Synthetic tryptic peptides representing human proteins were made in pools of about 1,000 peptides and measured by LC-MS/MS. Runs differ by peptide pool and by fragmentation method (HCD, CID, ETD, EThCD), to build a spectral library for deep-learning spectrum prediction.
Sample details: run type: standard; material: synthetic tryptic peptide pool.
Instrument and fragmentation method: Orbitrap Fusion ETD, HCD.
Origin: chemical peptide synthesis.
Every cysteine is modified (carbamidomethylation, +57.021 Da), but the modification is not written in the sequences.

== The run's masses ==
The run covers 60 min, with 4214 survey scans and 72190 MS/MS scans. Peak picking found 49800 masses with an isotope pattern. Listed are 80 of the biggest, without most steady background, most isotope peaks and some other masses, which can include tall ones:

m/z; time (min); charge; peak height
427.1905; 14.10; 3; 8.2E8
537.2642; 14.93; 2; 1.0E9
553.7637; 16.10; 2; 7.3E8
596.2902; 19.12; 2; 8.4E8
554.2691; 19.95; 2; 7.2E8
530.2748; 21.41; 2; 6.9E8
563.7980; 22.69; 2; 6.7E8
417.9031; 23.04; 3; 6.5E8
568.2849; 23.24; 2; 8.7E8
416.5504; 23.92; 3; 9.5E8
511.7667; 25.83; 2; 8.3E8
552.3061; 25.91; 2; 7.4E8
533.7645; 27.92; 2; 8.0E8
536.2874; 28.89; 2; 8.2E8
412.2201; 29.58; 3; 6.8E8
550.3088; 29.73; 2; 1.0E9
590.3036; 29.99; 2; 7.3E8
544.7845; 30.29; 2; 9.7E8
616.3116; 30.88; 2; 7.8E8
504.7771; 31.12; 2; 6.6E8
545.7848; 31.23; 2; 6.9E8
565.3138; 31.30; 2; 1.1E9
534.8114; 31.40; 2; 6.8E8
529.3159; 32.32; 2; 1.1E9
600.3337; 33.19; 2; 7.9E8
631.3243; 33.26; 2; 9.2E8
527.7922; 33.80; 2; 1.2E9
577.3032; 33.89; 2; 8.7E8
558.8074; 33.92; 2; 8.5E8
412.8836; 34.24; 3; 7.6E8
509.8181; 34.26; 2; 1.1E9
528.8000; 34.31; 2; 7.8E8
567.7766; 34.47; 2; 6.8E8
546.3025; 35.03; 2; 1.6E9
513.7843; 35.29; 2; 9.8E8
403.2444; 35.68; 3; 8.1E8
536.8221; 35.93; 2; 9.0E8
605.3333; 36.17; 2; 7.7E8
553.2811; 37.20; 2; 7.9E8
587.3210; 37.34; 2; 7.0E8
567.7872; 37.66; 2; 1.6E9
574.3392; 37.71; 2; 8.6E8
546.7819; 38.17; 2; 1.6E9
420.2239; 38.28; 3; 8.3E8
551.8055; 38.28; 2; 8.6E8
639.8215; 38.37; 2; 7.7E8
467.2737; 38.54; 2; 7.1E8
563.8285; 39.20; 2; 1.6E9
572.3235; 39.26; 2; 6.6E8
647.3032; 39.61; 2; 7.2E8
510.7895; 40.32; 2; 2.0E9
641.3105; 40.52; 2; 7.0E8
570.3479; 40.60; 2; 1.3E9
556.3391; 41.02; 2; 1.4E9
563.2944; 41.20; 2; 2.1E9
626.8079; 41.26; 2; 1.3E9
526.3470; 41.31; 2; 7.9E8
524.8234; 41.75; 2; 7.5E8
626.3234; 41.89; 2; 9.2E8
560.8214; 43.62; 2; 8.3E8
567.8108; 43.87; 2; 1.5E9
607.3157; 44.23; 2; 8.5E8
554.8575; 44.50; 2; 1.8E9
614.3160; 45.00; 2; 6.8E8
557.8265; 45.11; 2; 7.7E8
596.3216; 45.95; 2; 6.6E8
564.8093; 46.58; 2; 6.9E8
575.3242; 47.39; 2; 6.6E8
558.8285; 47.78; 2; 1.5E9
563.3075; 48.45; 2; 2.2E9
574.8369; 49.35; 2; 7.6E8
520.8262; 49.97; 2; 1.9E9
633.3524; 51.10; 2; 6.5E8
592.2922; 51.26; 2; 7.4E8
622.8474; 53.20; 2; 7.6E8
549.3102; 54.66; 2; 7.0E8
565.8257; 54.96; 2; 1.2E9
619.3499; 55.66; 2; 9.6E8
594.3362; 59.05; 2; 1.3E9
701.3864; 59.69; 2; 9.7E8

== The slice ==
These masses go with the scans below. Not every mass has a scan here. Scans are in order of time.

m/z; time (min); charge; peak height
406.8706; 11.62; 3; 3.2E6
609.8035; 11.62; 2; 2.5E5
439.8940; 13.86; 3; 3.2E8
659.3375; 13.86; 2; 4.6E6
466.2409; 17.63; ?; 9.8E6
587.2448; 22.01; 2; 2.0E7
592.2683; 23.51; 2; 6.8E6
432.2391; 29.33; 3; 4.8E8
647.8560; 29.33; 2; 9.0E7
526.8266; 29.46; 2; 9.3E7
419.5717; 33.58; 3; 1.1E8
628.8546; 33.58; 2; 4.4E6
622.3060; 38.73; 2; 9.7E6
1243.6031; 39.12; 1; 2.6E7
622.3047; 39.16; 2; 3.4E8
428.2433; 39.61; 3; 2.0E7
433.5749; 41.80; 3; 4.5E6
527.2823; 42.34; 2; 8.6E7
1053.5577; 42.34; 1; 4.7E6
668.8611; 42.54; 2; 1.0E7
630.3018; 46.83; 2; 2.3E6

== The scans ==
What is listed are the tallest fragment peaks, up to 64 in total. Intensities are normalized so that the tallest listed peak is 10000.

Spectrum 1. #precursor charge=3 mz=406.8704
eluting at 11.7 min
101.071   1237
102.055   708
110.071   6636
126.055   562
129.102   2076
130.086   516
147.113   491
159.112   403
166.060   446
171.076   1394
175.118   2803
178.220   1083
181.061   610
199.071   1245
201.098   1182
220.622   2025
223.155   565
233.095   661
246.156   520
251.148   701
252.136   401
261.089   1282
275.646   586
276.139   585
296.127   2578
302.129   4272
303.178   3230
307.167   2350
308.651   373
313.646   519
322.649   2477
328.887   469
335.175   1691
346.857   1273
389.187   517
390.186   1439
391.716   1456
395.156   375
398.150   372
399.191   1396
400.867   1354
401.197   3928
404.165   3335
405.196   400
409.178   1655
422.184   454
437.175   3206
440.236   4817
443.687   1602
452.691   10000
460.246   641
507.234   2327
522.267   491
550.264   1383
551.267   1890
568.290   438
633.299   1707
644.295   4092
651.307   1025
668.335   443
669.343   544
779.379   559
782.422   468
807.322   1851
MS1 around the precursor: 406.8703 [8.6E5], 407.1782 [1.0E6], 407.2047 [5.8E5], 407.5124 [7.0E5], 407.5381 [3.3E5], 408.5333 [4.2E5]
Assignment: (pyro)-QSTHLTQHQR
Certainty: almost certain
Alternatives: -
Peak annotations: imm(Q) at 101.071 | imm(H) at 110.071 | a2 at 171.076 | y1 at 175.118 | b2-H2O at 181.061 | b2 at 199.071 | y3^2+ at 220.622 | internal HL-CO at 223.155 | internal HL at 251.148 | y4-NH3^2+ at 276.139 | y2 at 303.178 | y7^3+ at 307.167 | y5^2+ at 335.175 | b7^2+ at 390.186 | y6^2+ at 391.716 | p-H2O^3+ at 400.867 | p-NH3^3+ at 401.197 | a4 at 409.178 | b4 at 437.175 | y3 at 440.236 | y7^2+ at 460.246 | a5 at 522.267 | b5 at 550.264 | y4-NH3 at 551.267 | y4 at 568.290 | b6-H2O at 633.299 | b6 at 651.307 | y5 at 669.343 | b7 at 779.379 | y6 at 782.422

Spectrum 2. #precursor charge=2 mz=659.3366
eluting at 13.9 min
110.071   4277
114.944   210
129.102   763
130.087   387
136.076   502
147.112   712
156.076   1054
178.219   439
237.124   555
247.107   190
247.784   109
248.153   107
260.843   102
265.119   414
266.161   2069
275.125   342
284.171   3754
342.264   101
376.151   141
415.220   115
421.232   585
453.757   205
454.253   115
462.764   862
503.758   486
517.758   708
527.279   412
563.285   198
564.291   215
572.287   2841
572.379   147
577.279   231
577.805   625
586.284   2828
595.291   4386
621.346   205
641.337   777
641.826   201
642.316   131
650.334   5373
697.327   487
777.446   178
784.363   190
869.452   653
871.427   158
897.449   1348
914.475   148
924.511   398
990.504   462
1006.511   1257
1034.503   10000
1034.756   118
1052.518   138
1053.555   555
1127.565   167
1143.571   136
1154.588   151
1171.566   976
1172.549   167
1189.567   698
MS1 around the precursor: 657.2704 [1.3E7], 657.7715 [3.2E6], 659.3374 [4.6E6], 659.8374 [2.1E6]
Assignment: YTEFRSLHHK
Certainty: almost certain
Alternatives: -
Peak annotations: imm(H) at 110.071 | y1-H2O at 129.102 | y1-NH3 at 130.087 | imm(Y) at 136.076 | y1 at 147.112 | a2 at 237.124 | b2-H2O at 247.107 | b2 at 265.119 | y2-H2O at 266.161 | internal HH at 275.125 | y2 at 284.171 | b3-H2O at 376.151 | y3 at 421.232 | y7-H2O^2+ at 453.757 | y7-NH3^2+ at 454.253 | y7^2+ at 462.764 | b8^2+ at 517.758 | y8^2+ at 527.279 | b9-H2O^2+ at 577.279 | y9^2+ at 577.805 | b9^2+ at 586.284 | y5 at 621.346 | p-H2O^2+ at 650.334 | b5 at 697.327 | y6 at 777.446 | b6 at 784.363 | a7 at 869.452 | b7 at 897.449 | y7 at 924.511 | a8 at 1006.511 | b8 at 1034.503 | y8 at 1053.555 | a9 at 1143.571 | y9 at 1154.588 | b9 at 1171.566

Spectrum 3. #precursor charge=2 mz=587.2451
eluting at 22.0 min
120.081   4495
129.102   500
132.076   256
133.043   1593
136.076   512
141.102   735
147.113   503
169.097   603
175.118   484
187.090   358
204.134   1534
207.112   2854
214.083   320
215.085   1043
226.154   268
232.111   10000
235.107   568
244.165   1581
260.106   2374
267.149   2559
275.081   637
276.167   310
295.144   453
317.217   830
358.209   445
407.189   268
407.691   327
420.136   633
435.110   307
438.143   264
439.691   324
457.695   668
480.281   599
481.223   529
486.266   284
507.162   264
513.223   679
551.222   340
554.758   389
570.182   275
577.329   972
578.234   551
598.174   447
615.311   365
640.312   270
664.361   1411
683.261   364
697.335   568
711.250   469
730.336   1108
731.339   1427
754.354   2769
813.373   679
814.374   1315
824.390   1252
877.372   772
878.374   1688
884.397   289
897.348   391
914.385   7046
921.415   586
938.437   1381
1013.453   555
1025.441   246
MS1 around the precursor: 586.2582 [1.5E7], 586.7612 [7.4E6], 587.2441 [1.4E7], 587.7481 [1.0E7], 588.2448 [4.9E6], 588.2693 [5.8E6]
Assignment: CVCGGCYLGK
Certainty: almost certain
Alternatives: -
Peak annotations: y1-H2O at 129.102 | a1 at 133.043 | imm(Y) at 136.076 | y1 at 147.113 | y2 at 204.134 | a2 at 232.111 | b2 at 260.106 | internal CGG at 275.081 | y3 at 317.217 | b3 at 420.136 | internal CGGC at 435.110 | internal GGCY at 438.143 | y8^2+ at 457.695 | y4 at 480.281 | y5 at 640.312 | y6 at 697.335 | y7 at 754.354 | y8 at 914.385 | y9 at 1013.453

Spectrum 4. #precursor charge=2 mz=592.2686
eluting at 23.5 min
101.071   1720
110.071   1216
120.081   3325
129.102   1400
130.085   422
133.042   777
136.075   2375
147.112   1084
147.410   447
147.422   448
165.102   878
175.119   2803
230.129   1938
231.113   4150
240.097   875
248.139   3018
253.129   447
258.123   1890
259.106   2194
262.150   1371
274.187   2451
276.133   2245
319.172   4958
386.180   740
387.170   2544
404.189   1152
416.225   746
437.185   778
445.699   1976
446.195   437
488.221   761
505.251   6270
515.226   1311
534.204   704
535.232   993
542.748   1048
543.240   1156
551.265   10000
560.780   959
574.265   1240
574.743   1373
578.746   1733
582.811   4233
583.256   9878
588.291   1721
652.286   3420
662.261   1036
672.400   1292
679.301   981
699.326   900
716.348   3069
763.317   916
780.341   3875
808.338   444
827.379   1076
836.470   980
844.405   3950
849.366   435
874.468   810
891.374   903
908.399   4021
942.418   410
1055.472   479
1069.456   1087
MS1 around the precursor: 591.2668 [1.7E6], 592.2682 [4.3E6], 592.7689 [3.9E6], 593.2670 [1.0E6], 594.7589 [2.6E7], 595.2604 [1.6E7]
Assignment: QFQQM(ox)WGSR
Certainty: almost certain
Alternatives: -
Peak annotations: a1 at 101.071 | imm(F) at 120.081 | y1 at 175.119 | a2 at 248.139 | y4^2+ at 253.129 | b2-H2O at 258.123 | b2-NH3 at 259.106 | y2 at 262.150 | b2 at 276.133 | y3 at 319.172 | b3-H2O at 386.180 | b3-NH3 at 387.170 | b3 at 404.189 | y7-H2O^2+ at 445.699 | y7-NH3^2+ at 446.195 | y4-NH3 at 488.221 | y4 at 505.251 | b4-NH3 at 515.226 | y5-CH4SO at 588.291 | y5 at 652.286 | b5-NH3 at 662.261 | y6-CH4SO at 716.348 | y6-NH3 at 763.317 | y6 at 780.341 | y7-CH4SO at 844.405 | y7-NH3 at 891.374 | y7 at 908.399 | y8 at 1055.472

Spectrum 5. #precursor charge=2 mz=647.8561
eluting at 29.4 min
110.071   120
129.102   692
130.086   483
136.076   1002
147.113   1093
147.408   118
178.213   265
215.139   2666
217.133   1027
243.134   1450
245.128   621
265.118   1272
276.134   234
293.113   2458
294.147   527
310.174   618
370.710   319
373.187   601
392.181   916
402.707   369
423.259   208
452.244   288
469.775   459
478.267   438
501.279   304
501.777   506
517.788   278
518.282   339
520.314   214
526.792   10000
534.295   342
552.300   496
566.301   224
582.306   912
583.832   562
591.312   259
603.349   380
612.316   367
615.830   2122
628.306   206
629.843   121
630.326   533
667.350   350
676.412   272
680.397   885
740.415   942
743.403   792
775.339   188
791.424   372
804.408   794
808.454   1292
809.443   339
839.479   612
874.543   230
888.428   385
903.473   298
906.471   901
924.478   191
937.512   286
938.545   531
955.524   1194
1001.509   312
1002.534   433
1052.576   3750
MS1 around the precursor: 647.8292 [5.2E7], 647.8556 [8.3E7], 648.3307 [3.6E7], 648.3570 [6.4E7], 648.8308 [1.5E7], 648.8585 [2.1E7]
Assignment: LEPFQKELYK
Certainty: almost certain
Alternatives: -
Peak annotations: y1-H2O at 129.102 | y1-NH3 at 130.086 | imm(Y) at 136.076 | y1 at 147.113 | a2 at 215.139 | internal PF-CO at 217.133 | b2 at 243.134 | internal PF at 245.128 | internal FQ at 276.134 | y2 at 310.174 | internal PFQ at 373.187 | y3 at 423.259 | y7^2+ at 478.267 | internal PFQK at 501.279 | y8-H2O^2+ at 517.788 | y8-NH3^2+ at 518.282 | y8^2+ at 526.792 | y4-H2O at 534.295 | y4 at 552.300 | y9-H2O^2+ at 582.306 | y9^2+ at 591.312 | internal PFQKE at 630.326 | y5 at 680.397 | b6 at 743.403 | y6-NH3 at 791.424 | y6 at 808.454 | y7-H2O at 937.512 | y7 at 955.524 | y8 at 1052.576
Looks chimeric with: YEVVHM(ox)LLM(ox)K (2+), giving b2 at 293.113 | y2 at 294.147 | b3 at 392.181 | y4 at 520.314 | b5 at 628.306 | y5 at 667.350 | b6 at 775.339 | y6 at 804.408 | b7 at 888.428 | y7 at 903.473 | b8 at 1001.509 | y8 at 1002.534

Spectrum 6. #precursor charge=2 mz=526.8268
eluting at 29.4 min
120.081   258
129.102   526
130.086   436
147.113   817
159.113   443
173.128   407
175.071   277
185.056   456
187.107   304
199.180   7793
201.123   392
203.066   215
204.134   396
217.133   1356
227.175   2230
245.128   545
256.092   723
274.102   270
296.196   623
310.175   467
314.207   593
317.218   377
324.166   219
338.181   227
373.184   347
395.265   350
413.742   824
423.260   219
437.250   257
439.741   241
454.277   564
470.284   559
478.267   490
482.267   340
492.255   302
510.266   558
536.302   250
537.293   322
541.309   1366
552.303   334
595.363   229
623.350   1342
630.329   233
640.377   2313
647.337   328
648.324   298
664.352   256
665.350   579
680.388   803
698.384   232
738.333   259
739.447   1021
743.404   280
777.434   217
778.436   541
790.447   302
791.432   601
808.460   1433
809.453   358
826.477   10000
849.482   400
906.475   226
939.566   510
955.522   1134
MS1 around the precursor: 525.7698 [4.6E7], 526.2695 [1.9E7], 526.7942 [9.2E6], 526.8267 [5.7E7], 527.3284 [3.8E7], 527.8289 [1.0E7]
Assignment: LISVVSHLGK
Certainty: almost certain
Alternatives: -
Peak annotations: y1-H2O at 129.102 | y1-NH3 at 130.086 | y1 at 147.113 | internal IS-CO at 173.128 | y2-NH3 at 187.107 | a2 at 199.180 | internal IS at 201.123 | y2 at 204.134 | b2 at 227.175 | b3-H2O at 296.196 | b3 at 314.207 | y3 at 317.218 | internal VSH at 324.166 | internal SHL at 338.181 | b4-H2O at 395.265 | y8^2+ at 413.742 | y4-NH3 at 437.250 | y4 at 454.277 | y9^2+ at 470.284 | y5 at 541.309 | y6-NH3 at 623.350 | y6 at 640.377 | y7 at 739.447 | y8-H2O at 808.460 | y8-NH3 at 809.453 | y8 at 826.477 | y9 at 939.566

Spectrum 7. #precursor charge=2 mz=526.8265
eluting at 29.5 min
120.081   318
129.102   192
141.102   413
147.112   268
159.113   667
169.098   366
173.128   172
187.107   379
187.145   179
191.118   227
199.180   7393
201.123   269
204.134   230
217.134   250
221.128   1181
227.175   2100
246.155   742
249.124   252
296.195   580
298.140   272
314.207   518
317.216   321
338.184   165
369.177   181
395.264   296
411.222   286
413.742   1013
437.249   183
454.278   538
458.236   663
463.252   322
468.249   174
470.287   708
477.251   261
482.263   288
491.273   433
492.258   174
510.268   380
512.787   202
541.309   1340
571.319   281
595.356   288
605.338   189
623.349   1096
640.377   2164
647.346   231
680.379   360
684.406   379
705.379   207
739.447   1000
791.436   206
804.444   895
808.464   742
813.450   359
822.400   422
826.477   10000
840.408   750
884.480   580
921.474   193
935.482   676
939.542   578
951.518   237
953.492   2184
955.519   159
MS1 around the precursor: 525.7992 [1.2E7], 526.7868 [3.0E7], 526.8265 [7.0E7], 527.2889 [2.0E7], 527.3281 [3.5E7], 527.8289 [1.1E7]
Same precursor as scan 6 and at about the same time. The peaks in common include that scan's y3, y4, y5, y6, y7, y8, y8^2+ and y9^2+.
Assignment: LISVVSHLGK
Certainty: almost certain
Alternatives: -
Peak annotations: y1-H2O at 129.102 | y1 at 147.112 | internal IS-CO at 173.128 | y2-NH3 at 187.107 | a2 at 199.180 | internal IS at 201.123 | y2 at 204.134 | b2 at 227.175 | b3-H2O at 296.195 | b3 at 314.207 | y3 at 317.216 | internal SHL at 338.184 | b4-H2O at 395.264 | y8^2+ at 413.742 | y4-NH3 at 437.249 | y4 at 454.278 | y9^2+ at 470.287 | y5 at 541.309 | y6-NH3 at 623.349 | y6 at 640.377 | y7 at 739.447 | y8-H2O at 808.464 | y8 at 826.477
Looks chimeric with: APAELLPDAR (2+), giving b2 at 169.098 | y2 at 246.155 | b4 at 369.177 | y4 at 458.236 | b5 at 482.263 | y5 at 571.319 | y6 at 684.406 | y7 at 813.450 | y8 at 884.480

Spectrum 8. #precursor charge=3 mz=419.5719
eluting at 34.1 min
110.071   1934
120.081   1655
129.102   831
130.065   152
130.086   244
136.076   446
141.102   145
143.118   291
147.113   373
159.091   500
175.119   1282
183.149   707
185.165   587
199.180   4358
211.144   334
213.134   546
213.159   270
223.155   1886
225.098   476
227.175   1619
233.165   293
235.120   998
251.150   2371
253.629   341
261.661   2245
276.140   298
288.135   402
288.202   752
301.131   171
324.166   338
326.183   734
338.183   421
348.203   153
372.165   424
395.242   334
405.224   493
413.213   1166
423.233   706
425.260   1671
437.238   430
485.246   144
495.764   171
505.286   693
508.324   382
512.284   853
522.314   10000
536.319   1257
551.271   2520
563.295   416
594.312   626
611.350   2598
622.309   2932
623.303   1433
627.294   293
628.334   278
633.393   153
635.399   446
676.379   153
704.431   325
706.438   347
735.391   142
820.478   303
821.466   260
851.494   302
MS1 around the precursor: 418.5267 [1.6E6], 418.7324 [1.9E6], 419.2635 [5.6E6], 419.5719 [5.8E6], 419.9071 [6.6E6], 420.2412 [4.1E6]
Assignment: HIWNALPHLR
Certainty: almost certain
Alternatives: -
Peak annotations: imm(H) at 110.071 | imm(W) at 159.091 | y1 at 175.119 | internal LP-CO at 183.149 | internal LP at 211.144 | y3^2+ at 213.134 | a2 at 223.155 | internal PH at 235.120 | b2 at 251.150 | y4^2+ at 261.661 | b4^2+ at 276.140 | y2 at 288.202 | internal WN at 301.131 | internal LPH at 348.203 | internal WNA at 372.165 | y3 at 425.260 | internal IWNA at 485.246 | y4-NH3 at 505.286 | y4 at 522.314 | b4 at 551.271 | a5 at 594.312 | b5 at 622.309 | b5 13C at 623.303 | y5 at 635.399 | y6 at 706.438 | b6 at 735.391 | y7 at 820.478

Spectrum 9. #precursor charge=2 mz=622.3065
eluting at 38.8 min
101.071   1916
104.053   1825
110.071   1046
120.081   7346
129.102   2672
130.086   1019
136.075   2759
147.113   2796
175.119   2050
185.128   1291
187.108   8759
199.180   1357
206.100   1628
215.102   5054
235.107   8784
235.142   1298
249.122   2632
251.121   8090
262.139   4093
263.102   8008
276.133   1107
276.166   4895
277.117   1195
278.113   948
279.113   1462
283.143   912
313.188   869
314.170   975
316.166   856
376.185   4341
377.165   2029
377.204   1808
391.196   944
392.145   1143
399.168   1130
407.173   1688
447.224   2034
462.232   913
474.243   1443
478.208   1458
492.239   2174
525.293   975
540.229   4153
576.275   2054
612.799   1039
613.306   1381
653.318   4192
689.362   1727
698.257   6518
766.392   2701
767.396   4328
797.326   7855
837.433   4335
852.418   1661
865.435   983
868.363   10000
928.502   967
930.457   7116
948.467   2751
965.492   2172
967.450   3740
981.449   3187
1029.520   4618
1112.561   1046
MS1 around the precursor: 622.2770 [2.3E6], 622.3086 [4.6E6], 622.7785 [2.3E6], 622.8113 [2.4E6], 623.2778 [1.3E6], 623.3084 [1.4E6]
Assignment: MFQAILYDDK
Certainty: almost certain
Alternatives: -
Peak annotations: imm(Q) at 101.071 | imm(M) at 104.053 | imm(F) at 120.081 | y1-H2O at 129.102 | y1-NH3 at 130.086 | imm(Y) at 136.075 | y1 at 147.113 | a2 at 251.121 | y2 at 262.139 | b2 at 279.113 | internal QAI at 313.188 | y3 at 377.165 | b3 at 407.173 | y8-H2O^2+ at 474.243 | b4 at 478.208 | y4 at 540.229 | y5 at 653.318 | y6 at 766.392 | y7 at 837.433 | y8-NH3 at 948.467 | y8 at 965.492 | y9 at 1112.561
Looks chimeric with: DVVYNYITEK (2+), giving b2 at 215.102 | b3 at 314.170 | y3 at 377.204 | y6 at 767.396 | y7 at 930.457 | y8 at 1029.520

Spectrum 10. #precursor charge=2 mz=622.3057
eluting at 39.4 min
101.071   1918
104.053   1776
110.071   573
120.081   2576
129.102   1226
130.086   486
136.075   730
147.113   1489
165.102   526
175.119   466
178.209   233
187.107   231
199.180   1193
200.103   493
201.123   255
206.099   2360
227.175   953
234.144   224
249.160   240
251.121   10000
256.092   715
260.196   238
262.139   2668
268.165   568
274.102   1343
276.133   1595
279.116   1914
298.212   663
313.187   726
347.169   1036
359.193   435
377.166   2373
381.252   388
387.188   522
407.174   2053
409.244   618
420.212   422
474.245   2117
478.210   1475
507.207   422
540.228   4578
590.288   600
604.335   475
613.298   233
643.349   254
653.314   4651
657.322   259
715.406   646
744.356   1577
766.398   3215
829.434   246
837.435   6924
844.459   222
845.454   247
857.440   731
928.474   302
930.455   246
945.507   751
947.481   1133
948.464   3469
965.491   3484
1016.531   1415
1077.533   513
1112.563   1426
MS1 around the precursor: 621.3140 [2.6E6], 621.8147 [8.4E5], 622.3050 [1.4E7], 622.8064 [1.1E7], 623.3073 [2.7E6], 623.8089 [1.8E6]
Same precursor as scan 9. Recurring here: scan 9's y2, y3, y4, y5, y6, y7, y8 and y9.
Assignment: MFQAILYDDK
Certainty: almost certain
Alternatives: -
Peak annotations: imm(Q) at 101.071 | imm(M) at 104.053 | imm(F) at 120.081 | y1-H2O at 129.102 | y1-NH3 at 130.086 | imm(Y) at 136.075 | y1 at 147.113 | internal IL-CO at 199.180 | internal QA at 200.103 | internal IL at 227.175 | a2 at 251.121 | y2 at 262.139 | internal FQ at 276.133 | b2 at 279.116 | internal AIL at 298.212 | internal QAI at 313.187 | internal FQA at 347.169 | y3 at 377.166 | b3 at 407.174 | y8-H2O^2+ at 474.245 | b4 at 478.210 | internal LYDD at 507.207 | y4 at 540.228 | p-H2O^2+ at 613.298 | y5 at 653.314 | y6 at 766.398 | y7 at 837.435 | y8-H2O at 947.481 | y8-NH3 at 948.464 | y8 at 965.491 | y9 at 1112.563

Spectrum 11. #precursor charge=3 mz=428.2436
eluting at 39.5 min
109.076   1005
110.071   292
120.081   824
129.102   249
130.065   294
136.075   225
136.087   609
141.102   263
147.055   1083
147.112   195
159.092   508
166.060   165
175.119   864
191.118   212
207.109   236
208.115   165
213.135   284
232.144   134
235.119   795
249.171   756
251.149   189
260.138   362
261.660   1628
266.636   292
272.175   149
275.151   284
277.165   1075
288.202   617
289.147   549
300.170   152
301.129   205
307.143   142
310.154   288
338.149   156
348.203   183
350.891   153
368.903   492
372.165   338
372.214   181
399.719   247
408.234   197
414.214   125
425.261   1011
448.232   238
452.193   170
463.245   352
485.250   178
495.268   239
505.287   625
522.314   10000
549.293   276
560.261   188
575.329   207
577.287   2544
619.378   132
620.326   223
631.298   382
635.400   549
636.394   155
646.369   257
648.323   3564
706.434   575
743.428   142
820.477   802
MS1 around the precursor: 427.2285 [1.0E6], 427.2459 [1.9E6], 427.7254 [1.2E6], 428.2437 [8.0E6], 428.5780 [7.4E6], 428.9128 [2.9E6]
Against scan 8, this peptide measures about 26.02 Da heavier. The peaks in common include scan 8's y2, y3, y3^2+, y4, y4^2+, y5, y6 and y7. Moved by the same mass, divided by the ion's charge: scan 8's b2 to 277.165, b4 to 577.287, b4^2+ to 289.147, b5 to 648.323.
Assignment: (+26)-HIWNALPHLR
Certainty: highly likely
Alternatives: -
Peak annotations: imm(H) at 110.071 | a1 at 136.087 | imm(W) at 159.092 | y1 at 175.119 | y3^2+ at 213.135 | internal PH at 235.119 | a2 at 249.171 | internal HL at 251.149 | y4^2+ at 261.660 | internal IW-CO at 272.175 | b2 at 277.165 | y2 at 288.202 | b4^2+ at 289.147 | internal IW at 300.170 | internal WN at 301.129 | internal LPH at 348.203 | internal WNA at 372.165 | y3-NH3 at 408.234 | internal IWN at 414.214 | y3 at 425.261 | b3 at 463.245 | internal IWNA at 485.250 | y8-NH3^2+ at 495.268 | y4-NH3 at 505.287 | y4 at 522.314 | a4 at 549.293 | b4-NH3 at 560.261 | b4 at 577.287 | a5 at 620.326 | b5-NH3 at 631.298 | y5 at 635.400 | y5 13C at 636.394 | b5 at 648.323 | y6 at 706.434 | y7 at 820.477

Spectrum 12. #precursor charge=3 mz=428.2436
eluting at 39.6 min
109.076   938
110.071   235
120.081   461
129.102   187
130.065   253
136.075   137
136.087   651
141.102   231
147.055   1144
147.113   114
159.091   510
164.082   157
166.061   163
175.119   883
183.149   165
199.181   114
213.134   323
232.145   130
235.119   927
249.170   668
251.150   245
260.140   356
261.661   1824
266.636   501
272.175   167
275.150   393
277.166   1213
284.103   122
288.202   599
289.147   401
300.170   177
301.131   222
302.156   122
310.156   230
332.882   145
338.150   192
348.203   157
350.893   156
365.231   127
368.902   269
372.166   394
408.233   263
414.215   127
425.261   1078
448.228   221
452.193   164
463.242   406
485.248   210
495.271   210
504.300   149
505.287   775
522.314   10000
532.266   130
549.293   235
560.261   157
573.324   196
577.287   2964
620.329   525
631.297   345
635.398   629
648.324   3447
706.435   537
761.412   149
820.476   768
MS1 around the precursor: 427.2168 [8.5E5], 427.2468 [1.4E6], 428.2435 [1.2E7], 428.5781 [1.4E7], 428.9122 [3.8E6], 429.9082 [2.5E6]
Same precursor as scan 11 and at about the same time. Shared peaks include scan 11's y2, y3, y3^2+, y4, y4^2+, y5, y6 and y7.
Assignment: (+26)-HIWNALPHLR
Certainty: highly likely
Alternatives: -
Peak annotations: imm(H) at 110.071 | a1 at 136.087 | imm(W) at 159.091 | b1 at 164.082 | y1 at 175.119 | y3^2+ at 213.134 | internal PH at 235.119 | a2 at 249.170 | internal HL at 251.150 | y4^2+ at 261.661 | internal IW-CO at 272.175 | b2 at 277.166 | y2 at 288.202 | b4^2+ at 289.147 | internal IW at 300.170 | internal WN at 301.131 | internal LPH at 348.203 | internal WNA at 372.166 | y3-NH3 at 408.233 | internal IWN at 414.215 | y3 at 425.261 | b3 at 463.242 | internal IWNA at 485.248 | y8-NH3^2+ at 495.271 | y4-H2O at 504.300 | y4-NH3 at 505.287 | y4 at 522.314 | a4 at 549.293 | b4-NH3 at 560.261 | b4 at 577.287 | a5 at 620.329 | b5-NH3 at 631.297 | y5 at 635.398 | b5 at 648.324 | y6 at 706.435 | b6 at 761.412 | y7 at 820.476

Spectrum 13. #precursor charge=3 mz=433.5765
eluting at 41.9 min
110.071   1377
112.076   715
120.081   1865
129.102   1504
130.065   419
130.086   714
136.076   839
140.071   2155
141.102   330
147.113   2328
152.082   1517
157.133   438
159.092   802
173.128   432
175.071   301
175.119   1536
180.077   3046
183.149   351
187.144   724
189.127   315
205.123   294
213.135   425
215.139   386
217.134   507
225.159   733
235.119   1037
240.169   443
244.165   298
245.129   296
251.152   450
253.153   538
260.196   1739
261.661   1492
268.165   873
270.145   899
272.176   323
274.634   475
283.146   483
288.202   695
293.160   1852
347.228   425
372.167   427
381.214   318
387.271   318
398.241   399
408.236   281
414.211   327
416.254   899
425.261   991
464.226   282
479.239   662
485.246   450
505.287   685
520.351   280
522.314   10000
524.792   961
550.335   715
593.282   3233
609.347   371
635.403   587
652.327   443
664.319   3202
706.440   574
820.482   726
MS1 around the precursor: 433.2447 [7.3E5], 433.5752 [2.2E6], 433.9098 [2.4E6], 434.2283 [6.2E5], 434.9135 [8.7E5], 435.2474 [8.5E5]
Against scan 8, this peptide measures about 42.01 Da heavier. Shared peaks include scan 8's y2, y3, y3^2+, y4, y4^2+, y5, y6 and y7. Moved by the same mass: scan 8's b2 to 293.160, b4 to 593.282, b5 to 664.319.
Assignment: (ac)-HIWNALPHLR
Certainty: highly likely
Alternatives: -
Peak annotations: imm(H) at 110.071 | a1 at 152.082 | imm(W) at 159.092 | y1 at 175.119 | b1 at 180.077 | y3^2+ at 213.135 | internal PH at 235.119 | internal HL at 251.152 | y4^2+ at 261.661 | y2 at 288.202 | b2 at 293.160 | internal WNA at 372.167 | y3-NH3 at 408.236 | internal IWN at 414.211 | y3 at 425.261 | b3 at 479.239 | internal IWNA at 485.246 | y4-NH3 at 505.287 | y4 at 522.314 | b4 at 593.282 | y5 at 635.403 | b5 at 664.319 | y6 at 706.440 | y7 at 820.482

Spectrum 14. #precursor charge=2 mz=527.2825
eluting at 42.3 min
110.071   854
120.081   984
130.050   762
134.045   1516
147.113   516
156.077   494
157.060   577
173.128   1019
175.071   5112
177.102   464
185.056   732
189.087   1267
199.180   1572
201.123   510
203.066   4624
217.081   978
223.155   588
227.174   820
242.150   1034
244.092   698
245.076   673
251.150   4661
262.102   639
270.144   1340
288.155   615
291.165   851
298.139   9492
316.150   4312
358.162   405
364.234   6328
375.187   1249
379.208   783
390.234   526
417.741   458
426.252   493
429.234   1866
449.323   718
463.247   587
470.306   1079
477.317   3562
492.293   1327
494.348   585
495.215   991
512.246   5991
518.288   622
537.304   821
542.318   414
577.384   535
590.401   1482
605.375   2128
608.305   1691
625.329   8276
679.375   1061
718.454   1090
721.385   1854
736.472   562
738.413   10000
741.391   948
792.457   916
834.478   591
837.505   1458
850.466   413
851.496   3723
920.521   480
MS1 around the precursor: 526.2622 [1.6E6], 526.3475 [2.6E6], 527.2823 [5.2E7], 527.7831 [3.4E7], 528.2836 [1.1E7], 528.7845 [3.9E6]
Assignment: DSLLIHLQD
Certainty: almost certain
Alternatives: -
Peak annotations: imm(H) at 110.071 | y1 at 134.045 | internal SL-CO at 173.128 | a2 at 175.071 | b2-H2O at 185.056 | internal LL-CO at 199.180 | internal SL at 201.123 | b2 at 203.066 | internal IH-CO at 223.155 | internal LL at 227.174 | internal LQ at 242.150 | y2-H2O at 244.092 | y2-NH3 at 245.076 | internal IH at 251.150 | y2 at 262.102 | a3 at 288.155 | b3-H2O at 298.139 | b3 at 316.150 | y3-NH3 at 358.162 | internal LIH at 364.234 | y3 at 375.187 | internal HLQ at 379.208 | y7-NH3^2+ at 417.741 | y7^2+ at 426.252 | b4 at 429.234 | internal LLIH at 477.317 | internal IHLQ at 492.293 | y4-NH3 at 495.215 | y4 at 512.246 | b5 at 542.318 | y5-NH3 at 608.305 | y5 at 625.329 | b6 at 679.375 | y6-NH3 at 721.385 | y6 at 738.413 | b7 at 792.457 | y7-NH3 at 834.478 | y7 at 851.496 | b8 at 920.521

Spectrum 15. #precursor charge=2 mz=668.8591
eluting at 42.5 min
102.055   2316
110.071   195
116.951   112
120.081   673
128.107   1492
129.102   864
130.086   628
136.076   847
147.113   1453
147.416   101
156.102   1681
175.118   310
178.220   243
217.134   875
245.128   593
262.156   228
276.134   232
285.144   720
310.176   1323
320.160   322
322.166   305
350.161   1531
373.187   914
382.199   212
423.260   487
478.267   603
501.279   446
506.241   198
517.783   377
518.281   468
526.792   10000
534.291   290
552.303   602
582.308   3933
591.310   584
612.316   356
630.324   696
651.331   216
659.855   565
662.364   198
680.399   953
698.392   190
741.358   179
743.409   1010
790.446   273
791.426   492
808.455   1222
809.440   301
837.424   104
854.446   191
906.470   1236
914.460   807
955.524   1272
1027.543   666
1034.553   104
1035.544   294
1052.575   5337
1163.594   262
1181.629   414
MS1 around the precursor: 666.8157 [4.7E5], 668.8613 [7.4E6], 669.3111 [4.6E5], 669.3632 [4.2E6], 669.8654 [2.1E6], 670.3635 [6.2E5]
Compared with scan 5, this peptide measures about 42.01 Da heavier. The peaks in common include scan 5's y4, y5, y6, y7, y7^2+, y8, y8^2+ and y9^2+. Shifted by that mass: scan 5's b2 to 285.144.
Assignment: (ac)-LEPFQKELYK
Certainty: highly likely
Alternatives: -
Peak annotations: imm(E) at 102.055 | imm(F) at 120.081 | a1 at 128.107 | y1-H2O at 129.102 | y1-NH3 at 130.086 | imm(Y) at 136.076 | y1 at 147.113 | b1 at 156.102 | internal PF-CO at 217.134 | internal PF at 245.128 | internal FQ at 276.134 | b2 at 285.144 | y2 at 310.176 | internal PFQ at 373.187 | b3 at 382.199 | y3 at 423.260 | y7^2+ at 478.267 | internal PFQK at 501.279 | y8-H2O^2+ at 517.783 | y8-NH3^2+ at 518.281 | y8^2+ at 526.792 | y4-H2O at 534.291 | y4 at 552.303 | y9-H2O^2+ at 582.308 | y9^2+ at 591.310 | internal PFQKE at 630.324 | p-H2O^2+ at 659.855 | y5 at 680.399 | internal PFQKEL at 743.409 | y6-H2O at 790.446 | y6-NH3 at 791.426 | y6 at 808.455 | b7 at 914.460 | y7 at 955.524 | b8 at 1027.543 | y8-NH3 at 1035.544 | y8 at 1052.575 | y9 at 1181.629

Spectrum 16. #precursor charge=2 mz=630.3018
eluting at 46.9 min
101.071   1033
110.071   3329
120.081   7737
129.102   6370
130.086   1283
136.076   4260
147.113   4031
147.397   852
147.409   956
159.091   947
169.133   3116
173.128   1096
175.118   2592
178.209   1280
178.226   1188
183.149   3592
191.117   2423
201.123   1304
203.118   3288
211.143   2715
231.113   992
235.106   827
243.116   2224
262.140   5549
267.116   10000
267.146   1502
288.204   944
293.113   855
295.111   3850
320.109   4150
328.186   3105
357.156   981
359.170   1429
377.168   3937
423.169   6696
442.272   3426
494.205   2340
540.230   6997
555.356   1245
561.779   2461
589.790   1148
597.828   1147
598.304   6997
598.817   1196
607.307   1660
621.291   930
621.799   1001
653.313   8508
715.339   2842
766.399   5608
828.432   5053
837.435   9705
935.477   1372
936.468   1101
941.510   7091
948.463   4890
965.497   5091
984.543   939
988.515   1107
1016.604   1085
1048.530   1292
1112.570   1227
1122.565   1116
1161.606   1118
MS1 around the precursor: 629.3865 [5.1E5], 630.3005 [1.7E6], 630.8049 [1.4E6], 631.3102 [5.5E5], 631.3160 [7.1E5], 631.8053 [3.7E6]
Against scan 9, the neutral mass is about 15.99 Da heavier. Shared peaks include that scan's y2, y3, y4, y5, y6, y7, y8 and y9. Moved by the same mass: scan 9's b2 to 295.111, b3 to 423.169, b4 to 494.205.
Assignment: M(ox)FQAILYDDK
Certainty: almost certain
Alternatives: -
Peak annotations: imm(Q) at 101.071 | imm(F) at 120.081 | y1-H2O at 129.102 | y1-NH3 at 130.086 | imm(Y) at 136.076 | y1 at 147.113 | b2-CH4SO at 231.113 | y2 at 262.140 | a2 at 267.116 | b2 at 295.111 | b3-CH4SO at 359.170 | y3 at 377.168 | b3 at 423.169 | b4 at 494.205 | y4 at 540.230 | p-CH4SO^2+ at 598.304 | p-H2O^2+ at 621.291 | p-H2O^2+ 13C at 621.799 | y5 at 653.313 | y6 at 766.399 | y7 at 837.435 | y8-NH3 at 948.463 | y8 at 965.497 | y9 at 1112.570

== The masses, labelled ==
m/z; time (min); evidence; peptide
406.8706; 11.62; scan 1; (pyro)-QSTHLTQHQR
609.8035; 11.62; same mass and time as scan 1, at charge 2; (pyro)-QSTHLTQHQR
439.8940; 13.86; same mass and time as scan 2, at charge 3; YTEFRSLHHK
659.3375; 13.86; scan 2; YTEFRSLHHK
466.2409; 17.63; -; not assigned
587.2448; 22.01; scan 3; CVCGGCYLGK
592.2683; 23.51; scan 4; QFQQM(ox)WGSR
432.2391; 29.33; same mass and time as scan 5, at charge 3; LEPFQKELYK
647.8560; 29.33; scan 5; LEPFQKELYK
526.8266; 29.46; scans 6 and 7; LISVVSHLGK
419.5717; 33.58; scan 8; HIWNALPHLR
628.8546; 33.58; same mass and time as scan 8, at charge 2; HIWNALPHLR
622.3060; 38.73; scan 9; MFQAILYDDK
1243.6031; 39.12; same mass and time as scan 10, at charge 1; MFQAILYDDK
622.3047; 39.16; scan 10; MFQAILYDDK
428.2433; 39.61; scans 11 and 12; (+26)-HIWNALPHLR
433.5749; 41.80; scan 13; (ac)-HIWNALPHLR
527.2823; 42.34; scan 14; DSLLIHLQD
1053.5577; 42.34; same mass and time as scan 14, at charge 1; DSLLIHLQD
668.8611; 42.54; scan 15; (ac)-LEPFQKELYK
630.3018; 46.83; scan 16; M(ox)FQAILYDDK